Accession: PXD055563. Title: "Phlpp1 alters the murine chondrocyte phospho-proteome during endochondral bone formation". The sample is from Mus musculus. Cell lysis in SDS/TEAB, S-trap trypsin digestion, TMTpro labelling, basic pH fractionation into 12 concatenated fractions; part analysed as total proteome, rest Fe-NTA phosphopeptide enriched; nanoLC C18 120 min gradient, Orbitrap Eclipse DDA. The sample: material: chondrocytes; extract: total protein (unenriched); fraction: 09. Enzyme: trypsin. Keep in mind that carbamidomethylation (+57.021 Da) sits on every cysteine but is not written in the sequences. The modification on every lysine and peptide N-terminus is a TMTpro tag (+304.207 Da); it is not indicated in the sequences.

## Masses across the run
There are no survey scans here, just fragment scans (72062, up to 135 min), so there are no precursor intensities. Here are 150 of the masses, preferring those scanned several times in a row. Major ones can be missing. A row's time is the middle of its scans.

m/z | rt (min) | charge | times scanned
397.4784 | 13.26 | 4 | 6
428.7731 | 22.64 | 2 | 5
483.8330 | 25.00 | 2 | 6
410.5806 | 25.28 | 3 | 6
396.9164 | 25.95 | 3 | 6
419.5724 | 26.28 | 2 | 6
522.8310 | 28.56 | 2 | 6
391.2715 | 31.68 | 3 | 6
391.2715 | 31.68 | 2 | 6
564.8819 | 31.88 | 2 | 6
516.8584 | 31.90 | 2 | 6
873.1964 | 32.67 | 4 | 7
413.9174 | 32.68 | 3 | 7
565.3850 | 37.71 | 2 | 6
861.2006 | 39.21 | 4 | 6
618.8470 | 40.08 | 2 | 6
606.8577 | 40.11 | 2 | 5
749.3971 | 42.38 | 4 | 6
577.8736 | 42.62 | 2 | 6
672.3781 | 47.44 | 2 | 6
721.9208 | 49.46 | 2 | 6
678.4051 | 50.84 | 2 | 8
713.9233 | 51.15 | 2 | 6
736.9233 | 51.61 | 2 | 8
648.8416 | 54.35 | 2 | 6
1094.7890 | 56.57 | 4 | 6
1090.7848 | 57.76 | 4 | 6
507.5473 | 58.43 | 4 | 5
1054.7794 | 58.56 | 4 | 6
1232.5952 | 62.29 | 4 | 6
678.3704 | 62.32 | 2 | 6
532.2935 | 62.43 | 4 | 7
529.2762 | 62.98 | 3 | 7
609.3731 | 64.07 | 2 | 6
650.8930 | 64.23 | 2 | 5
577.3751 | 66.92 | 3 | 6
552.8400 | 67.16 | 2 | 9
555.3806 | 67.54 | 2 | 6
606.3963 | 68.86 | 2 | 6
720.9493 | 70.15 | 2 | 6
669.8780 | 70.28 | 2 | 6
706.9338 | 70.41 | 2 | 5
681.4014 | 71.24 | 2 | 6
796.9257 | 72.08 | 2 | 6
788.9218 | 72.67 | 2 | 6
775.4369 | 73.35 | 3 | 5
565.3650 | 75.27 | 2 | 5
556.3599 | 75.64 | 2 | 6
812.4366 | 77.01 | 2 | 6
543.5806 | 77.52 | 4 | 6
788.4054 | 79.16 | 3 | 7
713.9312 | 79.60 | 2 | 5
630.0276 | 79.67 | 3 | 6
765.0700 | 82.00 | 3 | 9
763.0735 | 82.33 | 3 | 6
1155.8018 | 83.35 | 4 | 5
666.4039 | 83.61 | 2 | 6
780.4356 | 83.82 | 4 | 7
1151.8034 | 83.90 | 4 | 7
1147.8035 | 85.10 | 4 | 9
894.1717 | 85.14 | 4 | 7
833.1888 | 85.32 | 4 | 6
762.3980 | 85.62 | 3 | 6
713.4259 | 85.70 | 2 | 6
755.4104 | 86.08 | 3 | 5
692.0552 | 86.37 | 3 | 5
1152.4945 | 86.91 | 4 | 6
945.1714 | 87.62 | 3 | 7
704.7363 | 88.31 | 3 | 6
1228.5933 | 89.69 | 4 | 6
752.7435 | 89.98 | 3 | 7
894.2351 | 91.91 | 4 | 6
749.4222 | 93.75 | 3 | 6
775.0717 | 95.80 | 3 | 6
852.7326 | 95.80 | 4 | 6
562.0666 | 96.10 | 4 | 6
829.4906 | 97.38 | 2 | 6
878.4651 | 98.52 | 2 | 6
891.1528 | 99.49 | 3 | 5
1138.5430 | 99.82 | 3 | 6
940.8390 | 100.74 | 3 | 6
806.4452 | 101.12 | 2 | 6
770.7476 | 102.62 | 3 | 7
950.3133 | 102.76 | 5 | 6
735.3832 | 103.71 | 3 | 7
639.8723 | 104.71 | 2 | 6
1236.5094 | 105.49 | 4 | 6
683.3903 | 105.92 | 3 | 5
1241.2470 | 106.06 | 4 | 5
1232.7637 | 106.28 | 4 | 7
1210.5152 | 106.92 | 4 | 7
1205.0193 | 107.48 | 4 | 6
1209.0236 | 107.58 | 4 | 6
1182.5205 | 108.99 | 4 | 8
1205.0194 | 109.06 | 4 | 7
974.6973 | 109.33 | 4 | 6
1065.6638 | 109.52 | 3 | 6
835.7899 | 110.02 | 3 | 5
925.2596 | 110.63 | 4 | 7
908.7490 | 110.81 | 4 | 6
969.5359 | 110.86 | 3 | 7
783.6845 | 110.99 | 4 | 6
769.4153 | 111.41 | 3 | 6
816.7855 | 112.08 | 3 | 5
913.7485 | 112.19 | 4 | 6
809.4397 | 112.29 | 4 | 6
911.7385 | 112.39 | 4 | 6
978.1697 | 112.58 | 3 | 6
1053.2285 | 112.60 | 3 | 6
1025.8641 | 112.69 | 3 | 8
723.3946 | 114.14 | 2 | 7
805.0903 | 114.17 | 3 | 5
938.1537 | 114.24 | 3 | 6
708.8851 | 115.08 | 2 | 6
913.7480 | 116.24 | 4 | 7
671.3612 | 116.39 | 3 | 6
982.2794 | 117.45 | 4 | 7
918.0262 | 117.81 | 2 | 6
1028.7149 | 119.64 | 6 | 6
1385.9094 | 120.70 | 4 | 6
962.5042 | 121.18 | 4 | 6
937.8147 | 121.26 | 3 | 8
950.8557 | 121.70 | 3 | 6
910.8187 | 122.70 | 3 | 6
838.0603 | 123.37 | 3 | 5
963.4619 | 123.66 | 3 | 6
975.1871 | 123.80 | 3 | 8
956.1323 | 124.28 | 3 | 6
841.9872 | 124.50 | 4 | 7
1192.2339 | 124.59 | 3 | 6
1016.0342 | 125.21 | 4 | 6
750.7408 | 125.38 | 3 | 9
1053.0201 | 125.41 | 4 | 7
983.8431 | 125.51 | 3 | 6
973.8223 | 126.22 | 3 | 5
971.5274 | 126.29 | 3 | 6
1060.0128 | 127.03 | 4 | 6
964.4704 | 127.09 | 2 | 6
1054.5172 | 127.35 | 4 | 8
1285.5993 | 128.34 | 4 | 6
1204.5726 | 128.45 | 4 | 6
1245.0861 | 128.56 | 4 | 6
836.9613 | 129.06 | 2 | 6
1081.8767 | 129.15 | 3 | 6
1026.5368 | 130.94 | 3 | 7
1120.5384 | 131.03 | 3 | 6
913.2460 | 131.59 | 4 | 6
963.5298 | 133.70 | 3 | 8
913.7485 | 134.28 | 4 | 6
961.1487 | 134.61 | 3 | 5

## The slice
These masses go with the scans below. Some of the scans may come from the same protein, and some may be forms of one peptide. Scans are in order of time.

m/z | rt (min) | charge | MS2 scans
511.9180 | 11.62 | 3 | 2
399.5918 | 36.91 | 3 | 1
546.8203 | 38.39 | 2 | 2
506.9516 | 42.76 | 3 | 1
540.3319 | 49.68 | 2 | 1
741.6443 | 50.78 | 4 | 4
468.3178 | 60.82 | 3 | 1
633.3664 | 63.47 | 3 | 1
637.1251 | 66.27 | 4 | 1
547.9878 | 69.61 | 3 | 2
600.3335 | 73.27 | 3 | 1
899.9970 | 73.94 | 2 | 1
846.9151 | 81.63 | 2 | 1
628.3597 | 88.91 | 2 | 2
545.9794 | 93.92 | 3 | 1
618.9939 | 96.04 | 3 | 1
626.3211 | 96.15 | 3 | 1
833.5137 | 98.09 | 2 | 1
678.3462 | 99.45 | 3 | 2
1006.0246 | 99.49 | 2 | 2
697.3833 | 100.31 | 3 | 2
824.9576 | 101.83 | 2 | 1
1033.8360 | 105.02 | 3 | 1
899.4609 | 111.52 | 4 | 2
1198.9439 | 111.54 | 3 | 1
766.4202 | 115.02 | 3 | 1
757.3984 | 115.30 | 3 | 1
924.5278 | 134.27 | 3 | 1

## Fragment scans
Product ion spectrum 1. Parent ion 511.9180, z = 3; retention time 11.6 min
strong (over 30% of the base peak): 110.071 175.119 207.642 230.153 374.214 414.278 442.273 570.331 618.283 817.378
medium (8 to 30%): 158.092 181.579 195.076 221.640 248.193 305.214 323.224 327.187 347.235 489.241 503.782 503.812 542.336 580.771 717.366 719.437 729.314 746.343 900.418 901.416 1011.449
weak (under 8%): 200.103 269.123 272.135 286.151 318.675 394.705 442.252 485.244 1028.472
Top hit: HQM[+15.9949]AQEDAQR [99%]
Protein: Annexin A7 (Anxa7, Q07076)
Explained peaks: 175.119 y1, 374.214 y3, 489.241 y4, 618.283 y5, 746.343 y6, 817.378 y7, 442.273 b1, 221.640 b1^2, 570.331 b2, 717.366 b3, 394.705 b4^2, 580.771 b7^2, 158.092 y1-NH3, 286.151 y2-NH3, 729.314 y6-NH3, 900.418 y8-CH4SO, 1028.472 b6-NH3, 414.278 a1, 542.336 a2, 200.103 internal AQ, 110.071 H immonium, 305.214 whole tag

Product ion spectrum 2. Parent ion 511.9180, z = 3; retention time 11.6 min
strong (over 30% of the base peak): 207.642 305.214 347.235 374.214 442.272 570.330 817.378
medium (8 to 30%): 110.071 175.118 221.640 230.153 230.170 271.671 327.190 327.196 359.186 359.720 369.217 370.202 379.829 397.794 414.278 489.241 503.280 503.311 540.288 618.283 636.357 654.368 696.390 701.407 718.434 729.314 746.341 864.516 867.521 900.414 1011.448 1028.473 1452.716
The same precursor as scan 1 and at about the same time. Recurring here: scan 1's b1^2, b2, y1, y3, y4, y5, y6 and y7.
Top hit: HQM[+15.9949]AQEDAQR [99%]
Protein: Annexin A7 (Anxa7, Q07076)
Explained peaks: 175.118 y1, 374.214 y3, 489.241 y4, 618.283 y5, 746.341 y6, 817.378 y7, 442.272 b1, 221.640 b1^2, 570.330 b2, 359.186 b3^2, 729.314 y6-NH3, 900.414 y8-CH4SO, 1028.473 b6-NH3, 414.278 a1, 110.071 H immonium, 305.214 whole tag

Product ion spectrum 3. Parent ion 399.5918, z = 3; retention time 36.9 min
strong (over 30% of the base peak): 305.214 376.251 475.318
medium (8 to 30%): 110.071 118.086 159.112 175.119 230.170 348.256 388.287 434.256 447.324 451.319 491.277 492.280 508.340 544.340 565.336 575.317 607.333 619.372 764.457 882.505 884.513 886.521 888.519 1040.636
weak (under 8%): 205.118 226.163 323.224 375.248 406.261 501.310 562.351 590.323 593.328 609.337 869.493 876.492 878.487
Top hit: unknown

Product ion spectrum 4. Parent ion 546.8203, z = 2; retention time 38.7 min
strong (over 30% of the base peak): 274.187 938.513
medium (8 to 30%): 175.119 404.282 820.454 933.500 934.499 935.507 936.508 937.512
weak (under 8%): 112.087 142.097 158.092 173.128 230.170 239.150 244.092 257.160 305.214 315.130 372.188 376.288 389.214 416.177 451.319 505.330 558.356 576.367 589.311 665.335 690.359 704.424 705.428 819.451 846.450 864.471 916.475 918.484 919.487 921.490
Top hit: VTAQDVR [99%]
Protein: Moesin (Msn, P26041)
Explained peaks: 175.119 y1, 274.187 y2, 389.214 y3, 404.282 b1, 505.330 b2, 576.367 b3, 704.424 b4, 819.451 b5, 158.092 y1-NH3, 257.160 y2-NH3, 372.188 y3-NH3, 558.356 b3-H2O, 376.288 a1, 244.092 internal QD, 315.130 internal AQD, 416.177 internal TAQD, 112.087 R-NH3 immonium, 305.214 whole tag

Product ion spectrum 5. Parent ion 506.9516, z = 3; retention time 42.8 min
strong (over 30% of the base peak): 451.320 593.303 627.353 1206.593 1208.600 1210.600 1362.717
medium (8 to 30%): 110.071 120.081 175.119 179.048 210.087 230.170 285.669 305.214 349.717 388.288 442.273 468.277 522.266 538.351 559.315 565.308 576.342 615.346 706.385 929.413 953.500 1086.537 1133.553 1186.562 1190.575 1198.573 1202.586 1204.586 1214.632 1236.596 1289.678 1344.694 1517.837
Top hit: RDFEESK [90%]
Protein: LIM zinc-binding domain-containing Nebulette (Nebl, Q9DC07)
Explained peaks: 451.320 y1, 538.351 y2, 576.342 b2, 559.315 b2-NH3, 706.385 b3-NH3, 120.081 F immonium, 305.214 whole tag

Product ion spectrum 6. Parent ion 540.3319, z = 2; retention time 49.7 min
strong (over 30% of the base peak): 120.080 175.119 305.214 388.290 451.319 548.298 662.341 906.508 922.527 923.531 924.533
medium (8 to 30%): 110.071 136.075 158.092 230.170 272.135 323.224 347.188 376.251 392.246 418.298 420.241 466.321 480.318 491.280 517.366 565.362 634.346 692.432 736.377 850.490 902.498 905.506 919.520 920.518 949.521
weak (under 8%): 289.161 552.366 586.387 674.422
Top hit: LVSSVNR picked at isotope +1 [55%]; something else [45%]
Protein: UDP-glucuronic acid decarboxylase 1 (Uxs1, Q91XL3), if the peptide is right
Explained peaks: 175.119 y1, 289.161 y2, 418.298 b1, 517.366 b2, 158.092 y1-NH3, 272.135 y2-NH3, 586.387 b3-H2O, 305.214 whole tag

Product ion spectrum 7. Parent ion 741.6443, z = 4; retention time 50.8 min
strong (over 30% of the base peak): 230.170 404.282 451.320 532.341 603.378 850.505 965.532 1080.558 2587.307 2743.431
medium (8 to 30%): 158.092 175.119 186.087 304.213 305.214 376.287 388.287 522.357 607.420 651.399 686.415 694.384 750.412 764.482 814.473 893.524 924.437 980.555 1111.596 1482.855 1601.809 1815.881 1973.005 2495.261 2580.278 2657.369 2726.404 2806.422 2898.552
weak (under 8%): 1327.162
Top hit: VQAM[+15.9949]QISEKEDDDNEKR [99%]
Protein: Protein CDV3 (Cdv3, Q4VAA2)
Explained peaks: 175.119 y1, 607.420 y2, 304.213 y2^2, 850.505 y4, 965.532 y5, 1080.558 y6, 1973.005 y11, 404.282 b1, 532.341 b2, 603.378 b3, 750.412 b4, 158.092 y1-NH3, 686.415 b4-CH4SO, 814.473 b5-CH4SO, 376.287 a1, 305.214 whole tag

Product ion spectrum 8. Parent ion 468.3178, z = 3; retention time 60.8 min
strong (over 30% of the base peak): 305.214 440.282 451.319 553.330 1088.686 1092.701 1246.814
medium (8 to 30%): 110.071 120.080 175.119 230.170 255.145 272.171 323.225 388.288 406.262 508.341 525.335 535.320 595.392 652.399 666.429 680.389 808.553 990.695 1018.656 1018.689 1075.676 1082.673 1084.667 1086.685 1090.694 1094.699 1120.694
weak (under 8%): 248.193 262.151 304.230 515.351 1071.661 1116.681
Top hit: KAPLLPR [90%]
Protein: General transcription factor 3C polypeptide 2 (Gtf3c2, Q8BL74)
Explained peaks: 175.119 y1, 272.171 y2, 595.392 y5, 666.429 y6, 808.553 b2, 1018.689 b4, 255.145 y2-NH3, 990.695 a4, 305.214 whole tag

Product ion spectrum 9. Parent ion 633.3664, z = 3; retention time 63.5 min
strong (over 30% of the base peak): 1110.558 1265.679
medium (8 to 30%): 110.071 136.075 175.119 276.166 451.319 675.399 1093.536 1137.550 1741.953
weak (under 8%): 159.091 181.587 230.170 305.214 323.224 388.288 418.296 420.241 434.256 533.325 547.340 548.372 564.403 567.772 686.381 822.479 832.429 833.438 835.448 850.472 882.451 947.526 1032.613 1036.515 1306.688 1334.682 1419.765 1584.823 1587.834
Top hit: RPYEPINCIK [90%]
Protein: General transcription factor 3C polypeptide 2 (Gtf3c2, Q8BL74)
Explained peaks: 451.319 y1, 564.403 y2, 850.472 b4, 947.526 b5, 1334.682 b8, 1419.765 y9-H2O, 822.479 a4, 1306.688 a8, 136.075 Y immonium, 305.214 whole tag

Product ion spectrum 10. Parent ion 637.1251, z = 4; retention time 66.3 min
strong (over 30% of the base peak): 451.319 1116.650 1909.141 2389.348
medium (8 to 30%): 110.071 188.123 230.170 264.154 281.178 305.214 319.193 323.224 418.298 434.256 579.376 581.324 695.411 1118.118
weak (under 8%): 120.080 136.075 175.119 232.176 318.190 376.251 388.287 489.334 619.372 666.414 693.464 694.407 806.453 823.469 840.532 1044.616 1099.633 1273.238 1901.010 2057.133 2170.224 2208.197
Top hit: ALTSELANARDESKK [90%]
Protein: Moesin (Msn, P26041)
Explained peaks: 451.319 y1, 2057.133 y13, 2170.224 y14, 376.251 b1, 489.334 b2, 806.453 b5, 1273.238 p^2, 305.214 whole tag

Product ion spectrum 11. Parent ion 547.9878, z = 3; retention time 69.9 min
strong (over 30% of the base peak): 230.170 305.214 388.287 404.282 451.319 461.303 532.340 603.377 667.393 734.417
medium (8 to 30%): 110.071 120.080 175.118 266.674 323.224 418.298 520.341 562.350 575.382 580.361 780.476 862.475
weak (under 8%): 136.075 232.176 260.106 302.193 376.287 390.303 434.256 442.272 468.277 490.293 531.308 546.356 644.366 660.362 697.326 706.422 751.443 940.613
Relative to scan 7, this peptide measures about 1321.61 Da lighter. The peaks in common include that scan's b1, b2 and b3.
Top hit: VQAMQISEK [99%]
Protein: Protein CDV3 (Cdv3, Q4VAA2)
Explained peaks: 451.319 y1, 580.361 y2, 667.393 y3, 780.476 y4, 404.282 b1, 532.340 b2, 603.377 b3, 734.417 b4, 862.475 b5, 562.350 y2-H2O, 376.287 a1, 575.382 a3, 706.422 a4, 260.106 internal MQ, 305.214 whole tag

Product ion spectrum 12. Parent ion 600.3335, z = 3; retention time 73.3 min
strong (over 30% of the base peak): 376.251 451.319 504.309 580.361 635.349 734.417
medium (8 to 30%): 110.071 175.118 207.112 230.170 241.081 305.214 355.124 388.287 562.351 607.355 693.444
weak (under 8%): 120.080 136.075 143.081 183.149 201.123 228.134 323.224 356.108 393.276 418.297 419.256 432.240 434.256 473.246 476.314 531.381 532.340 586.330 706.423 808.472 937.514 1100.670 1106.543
Top hit: AQMVQEDLEK [99%]
Protein: Moesin (Msn, P26041)
Explained peaks: 451.319 y1, 580.361 y2, 693.444 y3, 808.472 y4, 937.514 y5, 376.251 b1, 504.309 b2, 635.349 b3, 734.417 b4, 1106.543 b7, 562.351 y2-H2O, 476.314 a2, 607.355 a3, 706.423 a4, 228.134 internal VQ, 305.214 whole tag

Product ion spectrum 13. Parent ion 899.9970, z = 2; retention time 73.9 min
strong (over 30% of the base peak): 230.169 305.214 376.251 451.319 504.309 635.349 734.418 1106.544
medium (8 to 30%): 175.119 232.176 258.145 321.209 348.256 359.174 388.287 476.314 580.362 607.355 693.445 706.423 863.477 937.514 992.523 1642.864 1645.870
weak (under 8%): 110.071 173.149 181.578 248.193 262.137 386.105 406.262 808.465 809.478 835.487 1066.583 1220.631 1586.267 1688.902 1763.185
Same neutral mass as scan 12, at another charge. Shared peaks include that scan's b3, b4, b7, y1, y2, y3, y4 and y5.
Top hit: AQMVQEDLEK [99%]
Protein: Moesin (Msn, P26041)
Explained peaks: 451.319 y1, 580.362 y2, 693.445 y3, 808.465 y4, 937.514 y5, 376.251 b1, 504.309 b2, 635.349 b3, 734.418 b4, 1106.544 b7, 348.256 a1, 476.314 a2, 607.355 a3, 706.423 a4, 359.174 internal QMV, 305.214 whole tag

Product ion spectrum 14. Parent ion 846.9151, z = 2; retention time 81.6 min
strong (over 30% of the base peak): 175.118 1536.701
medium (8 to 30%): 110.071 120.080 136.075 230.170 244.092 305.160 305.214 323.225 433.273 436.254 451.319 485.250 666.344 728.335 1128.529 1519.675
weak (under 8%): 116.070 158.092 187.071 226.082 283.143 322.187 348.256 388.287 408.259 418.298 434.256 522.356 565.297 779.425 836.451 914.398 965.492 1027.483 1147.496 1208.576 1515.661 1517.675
Top hit: METLGENEYFR [99%]
Protein: E3 ubiquitin-protein ligase CBL (Cbl, P22682)
Explained peaks: 175.118 y1, 322.187 y2, 485.250 y3, 728.335 y5, 914.398 y7, 1027.483 y8, 1128.529 y9, 436.254 b1, 565.297 b2, 666.344 b3, 779.425 b4, 836.451 b5, 965.492 b6, 1208.576 b8, 158.092 y1-NH3, 305.160 y2-NH3, 408.259 a1, 187.071 internal GE, 226.082 internal EN-H2O, 244.092 internal EN, 120.080 F immonium, 136.075 Y immonium, 305.214 whole tag

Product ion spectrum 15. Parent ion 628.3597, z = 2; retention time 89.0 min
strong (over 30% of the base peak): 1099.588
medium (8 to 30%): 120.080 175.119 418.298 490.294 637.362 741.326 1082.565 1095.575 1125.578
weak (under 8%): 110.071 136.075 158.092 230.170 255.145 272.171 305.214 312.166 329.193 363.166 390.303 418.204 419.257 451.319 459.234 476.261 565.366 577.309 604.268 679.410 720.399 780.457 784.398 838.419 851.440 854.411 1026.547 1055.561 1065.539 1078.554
Top hit: IFNTFGPR [99%]
Protein: UDP-glucuronic acid decarboxylase 1 (Uxs1, Q91XL3)
Explained peaks: 175.119 y1, 272.171 y2, 329.193 y3, 476.261 y4, 577.309 y5, 838.419 y7, 418.298 b1, 565.366 b2, 679.410 b3, 780.457 b4, 158.092 y1-NH3, 255.145 y2-NH3, 312.166 y3-NH3, 459.234 y4-NH3, 390.303 a1, 363.166 internal FNT, 120.080 F immonium, 305.214 whole tag
Probably mixed in: NAFM[+15.9949]MLIHADQDR (3+, m/z 627.98): 418.204 y3, 490.294 b2, 604.268 y5, 637.362 b3, 741.326 y6, 784.398 b4, 854.411 y7

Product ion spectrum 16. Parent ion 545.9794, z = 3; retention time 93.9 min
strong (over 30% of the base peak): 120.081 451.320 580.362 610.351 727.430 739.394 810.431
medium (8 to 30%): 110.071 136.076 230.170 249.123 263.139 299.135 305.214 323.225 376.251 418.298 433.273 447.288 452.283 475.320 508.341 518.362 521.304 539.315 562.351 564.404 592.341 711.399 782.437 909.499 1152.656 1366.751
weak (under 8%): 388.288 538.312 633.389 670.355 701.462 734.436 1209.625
Top hit: FSAEAVFEK [99%]
Protein: Exopolyphosphatase PRUNE1 (Prune1, Q8BIW1)
Explained peaks: 451.320 y1, 580.362 y2, 727.430 y3, 452.283 b1, 539.315 b2, 610.351 b3, 739.394 b4, 810.431 b5, 909.499 b6, 562.351 y2-H2O, 521.304 b2-H2O, 592.341 b3-H2O, 711.399 a4, 782.437 a5, 120.081 F immonium, 305.214 whole tag

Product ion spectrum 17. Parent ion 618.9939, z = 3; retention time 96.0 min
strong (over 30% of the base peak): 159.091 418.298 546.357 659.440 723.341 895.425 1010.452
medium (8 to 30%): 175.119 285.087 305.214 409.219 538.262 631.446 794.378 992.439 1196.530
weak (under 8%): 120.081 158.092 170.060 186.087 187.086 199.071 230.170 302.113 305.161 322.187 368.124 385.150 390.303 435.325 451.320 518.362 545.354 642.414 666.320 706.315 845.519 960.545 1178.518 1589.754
Top hit: LQIWDTAGQESFR [99%]
Protein: Ras-related protein Rab-2A (Rab2a, P53994) (or a close relative)
Explained peaks: 175.119 y1, 322.187 y2, 409.219 y3, 538.262 y4, 666.320 y5, 723.341 y6, 794.378 y7, 895.425 y8, 1010.452 y9, 1196.530 y10, 418.298 b1, 546.357 b2, 659.440 b3, 845.519 b4, 960.545 b5, 158.092 y1-NH3, 305.161 y2-NH3, 706.315 y6-NH3, 992.439 y9-H2O, 1178.518 y10-H2O, 642.414 b3-NH3, 390.303 a1, 518.362 a2, 631.446 a3, 186.087 internal GQ, 302.113 internal WD, 120.081 F immonium, 159.091 W immonium, 305.214 whole tag

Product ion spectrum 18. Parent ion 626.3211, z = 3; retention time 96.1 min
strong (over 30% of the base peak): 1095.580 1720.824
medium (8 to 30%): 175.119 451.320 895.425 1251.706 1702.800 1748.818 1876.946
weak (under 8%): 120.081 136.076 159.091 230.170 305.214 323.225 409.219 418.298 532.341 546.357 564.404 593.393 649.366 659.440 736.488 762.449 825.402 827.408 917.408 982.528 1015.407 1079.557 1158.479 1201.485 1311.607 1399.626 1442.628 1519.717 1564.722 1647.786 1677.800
Relative to scan 17, the neutral mass is about 21.98 Da heavier. Shared peaks include that scan's b1, b2, b3, y1, y3 and y8. Moved by the same mass: that scan's b5 to 982.528.
Top hit: LQIWDTAGQESFR with a sodium ion in place of a proton (+21.982 Da) (unlocalised) [90%]
Protein: Ras-related protein Rab-2A (Rab2a, P53994) (or a close relative)
Explained peaks: 175.119 y1, 409.219 y3, 895.425 y8, 418.298 b1, 546.357 b2, 659.440 b3, 982.528 b5, 1015.407 y9-NH3, 1201.485 y10-NH3, 1442.628 y12-NH3, 1876.946 p, 120.081 F immonium, 159.091 W immonium, 305.214 whole tag

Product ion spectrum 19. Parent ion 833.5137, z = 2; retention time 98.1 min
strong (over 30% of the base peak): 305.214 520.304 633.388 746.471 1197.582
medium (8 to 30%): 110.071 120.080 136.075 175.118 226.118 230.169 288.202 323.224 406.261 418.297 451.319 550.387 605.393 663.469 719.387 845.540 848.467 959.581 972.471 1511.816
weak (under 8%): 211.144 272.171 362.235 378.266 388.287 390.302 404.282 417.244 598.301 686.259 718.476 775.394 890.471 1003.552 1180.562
Top hit: TPLCNILVK [90%]
Protein: Protein C-mannosyl-transferase DPY19L1 (Dpy19l1, A6X919)
Explained peaks: 451.319 y1, 550.387 y2, 663.469 y3, 406.261 b1, 890.471 b5, 1003.552 b6, 378.266 a1, 305.214 whole tag

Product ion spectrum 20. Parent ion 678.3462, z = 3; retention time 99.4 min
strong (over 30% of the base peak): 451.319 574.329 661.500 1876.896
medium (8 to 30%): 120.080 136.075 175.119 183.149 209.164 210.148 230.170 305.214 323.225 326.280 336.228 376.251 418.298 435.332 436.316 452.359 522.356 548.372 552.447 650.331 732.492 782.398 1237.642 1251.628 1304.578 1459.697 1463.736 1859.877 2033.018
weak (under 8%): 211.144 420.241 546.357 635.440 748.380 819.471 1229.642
Top hit: GFGTDEQAIVDVVSNR with a sodium ion in place of a proton (+21.982 Da) (unlocalised) [40%]; something else [60%]
Protein: Annexin A7 (Anxa7, Q07076), if the peptide is right
Explained peaks: 175.119 y1, 574.329 y5, 1251.628 y11, 782.398 b5, 1459.697 b11, 2033.018 p, 120.080 F immonium, 305.214 whole tag

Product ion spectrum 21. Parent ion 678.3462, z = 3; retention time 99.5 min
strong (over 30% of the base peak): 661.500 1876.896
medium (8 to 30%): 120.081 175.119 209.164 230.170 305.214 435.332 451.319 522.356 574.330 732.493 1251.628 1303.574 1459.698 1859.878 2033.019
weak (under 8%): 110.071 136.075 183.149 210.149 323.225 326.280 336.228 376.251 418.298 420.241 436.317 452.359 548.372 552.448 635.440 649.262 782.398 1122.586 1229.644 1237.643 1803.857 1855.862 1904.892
Top hit: GFGTDEQAIVDVVSNR with a sodium ion in place of a proton (+21.982 Da); the site is not settled [40%]; something else [60%]
Protein: Annexin A7 (Anxa7, Q07076), if the peptide is right
Explained peaks: 175.119 y1, 574.330 y5, 1251.628 y11, 782.398 b5, 1459.698 b11, 2033.019 p, 120.081 F immonium, 305.214 whole tag

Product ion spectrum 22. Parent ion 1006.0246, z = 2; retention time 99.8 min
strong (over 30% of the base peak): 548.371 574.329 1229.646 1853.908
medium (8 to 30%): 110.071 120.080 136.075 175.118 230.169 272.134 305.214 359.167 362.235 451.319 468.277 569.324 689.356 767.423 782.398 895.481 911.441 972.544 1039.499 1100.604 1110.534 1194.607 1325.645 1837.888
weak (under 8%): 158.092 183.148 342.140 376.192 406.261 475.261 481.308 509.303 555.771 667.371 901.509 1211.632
Top hit: GFGTDEQAIVDVVSNR [99%]
Protein: Annexin A7 (Anxa7, Q07076)
Explained peaks: 175.118 y1, 376.192 y3, 475.261 y4, 574.329 y5, 689.356 y6, 901.509 y8, 972.544 y9, 1100.604 y10, 1229.646 y11, 362.235 b1, 509.303 b2, 667.371 b4, 782.398 b5, 911.441 b6, 1039.499 b7, 1110.534 b8, 158.092 y1-NH3, 272.134 y2-NH3, 359.167 y3-NH3, 1211.632 y11-H2O, 481.308 a2, 120.080 F immonium, 305.214 whole tag
Probably mixed in: YTPTQQGNMQVLVTYGGDPIPK (3+, m/z 1005.88): 451.319 y1, 548.371 y2, 569.324 b2, 767.423 b4, 895.481 b5, 1194.607 b8, 1325.645 b9

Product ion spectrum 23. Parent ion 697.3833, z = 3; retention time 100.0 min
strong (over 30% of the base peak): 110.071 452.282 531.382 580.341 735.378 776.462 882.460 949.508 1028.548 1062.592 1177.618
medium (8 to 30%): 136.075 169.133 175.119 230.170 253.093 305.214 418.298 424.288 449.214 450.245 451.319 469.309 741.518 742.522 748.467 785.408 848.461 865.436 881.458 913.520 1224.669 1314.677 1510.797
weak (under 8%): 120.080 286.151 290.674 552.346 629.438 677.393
Top hit: FQPVHDLTIGVEFGAR [99%]
Protein: Ras-related protein Rab-2A (Rab2a, P53994) (or a close relative)
Explained peaks: 175.119 y1, 450.245 y4, 735.378 y7, 848.461 y8, 949.508 y9, 1062.592 y10, 1177.618 y11, 1314.677 y12, 1510.797 y14, 452.282 b1, 580.341 b2, 677.393 b3, 776.462 b4, 913.520 b5, 1028.548 b6, 286.151 y3-NH3, 1224.669 b8-H2O, 424.288 a1, 552.346 a2, 748.467 a4, 253.093 internal HD, 449.214 internal PVHD, 110.071 H immonium, 120.080 F immonium, 305.214 whole tag

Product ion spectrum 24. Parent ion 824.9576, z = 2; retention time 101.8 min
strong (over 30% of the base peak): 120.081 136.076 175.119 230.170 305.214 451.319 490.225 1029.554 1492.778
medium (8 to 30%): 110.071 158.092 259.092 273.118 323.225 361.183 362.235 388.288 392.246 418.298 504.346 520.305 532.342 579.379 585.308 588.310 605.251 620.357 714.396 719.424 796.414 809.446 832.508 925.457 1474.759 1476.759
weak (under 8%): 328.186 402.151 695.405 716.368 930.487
Top hit: SLDVLVLDEADR [99%]
Protein: ATP-dependent RNA helicase DDX55 (Ddx55, Q6ZPL9)
Explained peaks: 175.119 y1, 361.183 y3, 490.225 y4, 605.251 y5, 930.487 y8, 1029.554 y9, 392.246 b1, 620.357 b3, 719.424 b4, 832.508 b5, 158.092 y1-NH3, 273.118 y2-NH3, 328.186 internal LDV, 305.214 whole tag

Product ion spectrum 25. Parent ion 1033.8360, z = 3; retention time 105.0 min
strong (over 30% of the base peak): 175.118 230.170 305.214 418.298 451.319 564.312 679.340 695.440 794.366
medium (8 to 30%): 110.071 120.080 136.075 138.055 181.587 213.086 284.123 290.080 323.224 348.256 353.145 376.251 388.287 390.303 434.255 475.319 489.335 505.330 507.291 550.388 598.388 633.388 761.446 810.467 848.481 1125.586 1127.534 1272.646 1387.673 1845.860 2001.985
Top hit: LSQQSYNFDPDACEESLDPFK picked at isotope +1 [99%]
Protein: Transforming acidic coiled-coil-containing protein 2 (Tacc2, Q9JJG0)
Explained peaks: 451.319 y1, 598.388 y2, 695.440 y3, 810.467 y4, 418.298 b1, 505.330 b2, 633.388 b3, 761.446 b4, 848.481 b5, 1125.586 b7, 1272.646 b8, 1387.673 b9, 390.303 a1, 213.086 internal DP, 284.123 internal PDA, 290.080 internal CE, 120.080 F immonium, 136.075 Y immonium, 305.214 whole tag

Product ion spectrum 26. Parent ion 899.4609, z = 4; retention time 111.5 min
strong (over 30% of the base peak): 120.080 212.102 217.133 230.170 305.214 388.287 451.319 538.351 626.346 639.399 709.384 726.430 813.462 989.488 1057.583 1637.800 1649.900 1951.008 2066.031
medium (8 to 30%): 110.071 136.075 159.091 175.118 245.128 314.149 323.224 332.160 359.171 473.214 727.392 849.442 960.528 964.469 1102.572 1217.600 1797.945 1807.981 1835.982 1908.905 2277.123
Top hit: GTYTFDIDKWDDPNFNPFSSTSK [99%]
Protein: Transforming acidic coiled-coil-containing protein 2 (Tacc2, Q9JJG0)
Explained peaks: 451.319 y1, 538.351 y2, 639.399 y3, 726.430 y4, 813.462 y5, 960.528 y6, 1057.583 y7, 626.346 b3, 727.392 b4, 989.488 b6, 1102.572 b7, 1217.600 b8, 1649.900 b9, 1835.982 b10, 1951.008 b11, 2066.031 b12, 2277.123 b14, 709.384 b4-H2O, 1807.981 a10, 212.102 internal PN, 217.133 internal PF-CO, 245.128 internal PF, 314.149 internal PFS-H2O, 332.160 internal PFS, 359.171 internal PNF, 473.214 internal PNFN, 849.442 internal DKWD, 120.080 F immonium, 136.075 Y immonium, 159.091 W immonium, 305.214 whole tag

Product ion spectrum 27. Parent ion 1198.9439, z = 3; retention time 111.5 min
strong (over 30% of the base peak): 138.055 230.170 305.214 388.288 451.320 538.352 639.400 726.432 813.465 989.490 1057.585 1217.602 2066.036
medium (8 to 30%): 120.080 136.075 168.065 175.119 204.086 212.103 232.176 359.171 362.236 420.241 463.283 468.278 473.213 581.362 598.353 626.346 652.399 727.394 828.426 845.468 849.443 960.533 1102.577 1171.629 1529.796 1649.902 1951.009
The same neutral mass as scan 26, at another charge and at about the same time. Shared peaks include scan 26's b12, y1, y2, y3, y4, y5, y6 and y7.
Top hit: GTYTFDIDKWDDPNFNPFSSTSK [99%]
Protein: Transforming acidic coiled-coil-containing protein 2 (Tacc2, Q9JJG0)
Explained peaks: 451.320 y1, 538.352 y2, 639.400 y3, 726.432 y4, 813.465 y5, 960.533 y6, 1057.585 y7, 1171.629 y8, 1529.796 y11, 362.236 b1, 463.283 b2, 626.346 b3, 727.394 b4, 989.490 b6, 1102.577 b7, 1217.602 b8, 1649.902 b9, 1951.009 b11, 2066.036 b12, 598.353 a3, 212.103 internal PN, 359.171 internal PNF, 473.213 internal PNFN, 849.443 internal DKWD, 120.080 F immonium, 136.075 Y immonium, 305.214 whole tag

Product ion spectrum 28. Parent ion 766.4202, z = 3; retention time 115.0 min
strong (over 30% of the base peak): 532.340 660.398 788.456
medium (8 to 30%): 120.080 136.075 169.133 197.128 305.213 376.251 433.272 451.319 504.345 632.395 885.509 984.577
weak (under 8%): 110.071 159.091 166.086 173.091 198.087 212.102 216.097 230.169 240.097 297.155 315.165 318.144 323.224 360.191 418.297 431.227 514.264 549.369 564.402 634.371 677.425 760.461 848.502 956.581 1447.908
Top hit: AGVQQPVYATIGSGIVNTAF [90%]
Protein: Solute carrier family 2, facilitated glucose transporter member 1 (Slc2a1, P17809)
Explained peaks: 166.086 y1, 376.251 b1, 433.272 b2, 532.340 b3, 660.398 b4, 788.456 b5, 885.509 b6, 984.577 b7, 504.345 a3, 760.461 a5, 956.581 a7, 169.133 internal PV-CO, 173.091 internal AT, 197.128 internal PV, 198.087 internal NT-H2O, 216.097 internal NT, 297.155 internal VNT-H2O, 315.165 internal VNT, 360.191 internal PVY, 431.227 internal PVYA, 120.080 F immonium, 136.075 Y immonium, 305.213 whole tag

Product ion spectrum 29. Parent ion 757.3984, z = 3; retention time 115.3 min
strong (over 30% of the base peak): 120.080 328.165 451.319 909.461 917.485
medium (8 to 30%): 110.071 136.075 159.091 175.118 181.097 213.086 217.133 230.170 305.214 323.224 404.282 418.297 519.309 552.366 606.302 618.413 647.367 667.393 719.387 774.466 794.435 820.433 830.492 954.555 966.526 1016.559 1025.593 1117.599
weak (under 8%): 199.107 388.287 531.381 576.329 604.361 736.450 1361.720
Top hit: VDQFDPFTVPTISAICR [99%]
Protein: DNA primase small subunit (Prim1, P20664)
Explained peaks: 175.118 y1, 606.302 y5, 719.387 y6, 820.433 y7, 917.485 y8, 1016.559 y9, 1117.599 y10, 1361.720 y12, 404.282 b1, 519.309 b2, 647.367 b3, 794.435 b4, 909.461 b5, 181.097 internal PT-H2O, 199.107 internal PT, 213.086 internal DP, 120.080 F immonium, 305.214 whole tag

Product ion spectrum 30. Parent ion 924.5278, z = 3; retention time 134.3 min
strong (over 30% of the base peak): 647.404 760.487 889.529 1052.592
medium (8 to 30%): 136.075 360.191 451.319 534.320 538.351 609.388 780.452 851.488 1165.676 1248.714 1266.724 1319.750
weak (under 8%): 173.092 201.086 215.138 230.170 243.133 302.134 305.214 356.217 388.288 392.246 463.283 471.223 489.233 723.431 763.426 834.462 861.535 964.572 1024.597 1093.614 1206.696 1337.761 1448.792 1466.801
Top hit: SAAILEYLTAEVLELAGNASK [99%]
Protein: Histone H2A.Z (H2az1, P0C0S6) (or a close relative)
Explained peaks: 451.319 y1, 538.351 y2, 609.388 y3, 723.431 y4, 780.452 y5, 851.488 y6, 964.572 y7, 1093.614 y8, 1206.696 y9, 392.246 b1, 463.283 b2, 534.320 b3, 647.404 b4, 760.487 b5, 889.529 b6, 1052.592 b7, 1165.676 b8, 1266.724 b9, 1337.761 b10, 1466.801 b11, 763.426 y5-NH3, 834.462 y6-NH3, 1248.714 b9-H2O, 1319.750 b10-H2O, 1448.792 b11-H2O, 861.535 a6, 1024.597 a7, 173.092 internal TA, 201.086 internal AE, 215.138 internal LT, 243.133 internal LE, 302.134 internal TAE, 356.217 internal ILE, 136.075 Y immonium, 305.214 whole tag

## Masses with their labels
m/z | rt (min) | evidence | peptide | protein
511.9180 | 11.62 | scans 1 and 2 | HQM[+15.9949]AQEDAQR | Anxa7
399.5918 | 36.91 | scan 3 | unlabelled | -
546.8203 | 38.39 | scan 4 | VTAQDVR | Msn
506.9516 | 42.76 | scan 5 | RDFEESK | Nebl
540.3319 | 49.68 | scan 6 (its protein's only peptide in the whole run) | LVSSVNR picked at isotope +1 (uncertain) | Uxs1, if the peptide is right (rests on one peptide)
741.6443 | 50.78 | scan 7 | VQAM[+15.9949]QISEKEDDDNEKR | Cdv3
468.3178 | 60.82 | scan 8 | KAPLLPR | Gtf3c2
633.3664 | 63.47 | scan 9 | RPYEPINCIK | Gtf3c2
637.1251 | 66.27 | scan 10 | ALTSELANARDESKK | Msn
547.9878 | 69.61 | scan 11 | VQAMQISEK | Cdv3
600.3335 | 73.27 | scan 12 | AQMVQEDLEK | Msn
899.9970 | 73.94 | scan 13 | AQMVQEDLEK | Msn
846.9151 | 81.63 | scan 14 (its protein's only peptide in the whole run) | METLGENEYFR | Cbl (rests on one peptide)
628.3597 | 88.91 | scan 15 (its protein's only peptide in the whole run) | IFNTFGPR | Uxs1 (rests on one peptide)
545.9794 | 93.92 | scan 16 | FSAEAVFEK | Prune1
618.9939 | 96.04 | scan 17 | LQIWDTAGQESFR | Rab2a (or a close relative)
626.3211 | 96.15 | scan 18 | LQIWDTAGQESFR, carrying a sodium ion in place of a proton (+21.982 Da) at an undetermined site | Rab2a (or a close relative)
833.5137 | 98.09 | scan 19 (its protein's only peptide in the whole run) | TPLCNILVK | Dpy19l1 (rests on one peptide)
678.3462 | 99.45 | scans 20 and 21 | GFGTDEQAIVDVVSNR + a sodium ion in place of a proton (+21.982 Da) (site open) (only a guess) | Anxa7, if the peptide is right
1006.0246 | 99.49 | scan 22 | GFGTDEQAIVDVVSNR | Anxa7
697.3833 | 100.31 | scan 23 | FQPVHDLTIGVEFGAR | Rab2a (or a close relative)
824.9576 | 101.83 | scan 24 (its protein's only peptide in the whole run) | SLDVLVLDEADR | Ddx55 (rests on one peptide)
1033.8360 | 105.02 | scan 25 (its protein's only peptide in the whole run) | LSQQSYNFDPDACEESLDPFK picked at isotope +1 | Tacc2 (rests on one peptide)
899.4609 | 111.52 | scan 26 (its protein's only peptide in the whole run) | GTYTFDIDKWDDPNFNPFSSTSK | Tacc2 (rests on one peptide)
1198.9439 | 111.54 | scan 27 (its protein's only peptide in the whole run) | GTYTFDIDKWDDPNFNPFSSTSK | Tacc2 (rests on one peptide)
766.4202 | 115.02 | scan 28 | AGVQQPVYATIGSGIVNTAF | Slc2a1
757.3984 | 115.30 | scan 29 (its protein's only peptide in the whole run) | VDQFDPFTVPTISAICR | Prim1 (rests on one peptide)
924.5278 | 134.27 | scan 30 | SAAILEYLTAEVLELAGNASK | H2az1 (or a close relative)

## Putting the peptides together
- Scans 1, 2 and 22: 2 peptides of Annexin A7 (Anxa7, Q07076). These scans cover residues 175-190 and 314-323 of its 463 residues. Scans 20 and 21 may belong here too.
- Scans 4, 10, 12 and 13: 3 peptides of Moesin (Msn, P26041). These scans cover residues 65-71, 449-458 and 524-538 of its 577 residues.
- Scans 7 and 11: 2 peptides of Protein CDV3 (Cdv3, Q4VAA2). These scans cover residues 125-141 of its 281 residues.
- Scans 8 and 9: 2 peptides of General transcription factor 3C polypeptide 2 (Gtf3c2, Q8BL74). These scans cover residues 485-491 and 641-650 of its 907 residues.
- Scans 17, 18 and 23: 2 peptides of Ras-related protein Rab-2A (Rab2a, P53994). These scans cover residues 31-46 and 57-69 of its 212 residues. Each could also come from a close relative.
- Scans 25, 26 and 27: 2 peptides of Transforming acidic coiled-coil-containing protein 2 (Tacc2, Q9JJG0). These scans cover residues 526-548 and 555-575 of its 1149 residues.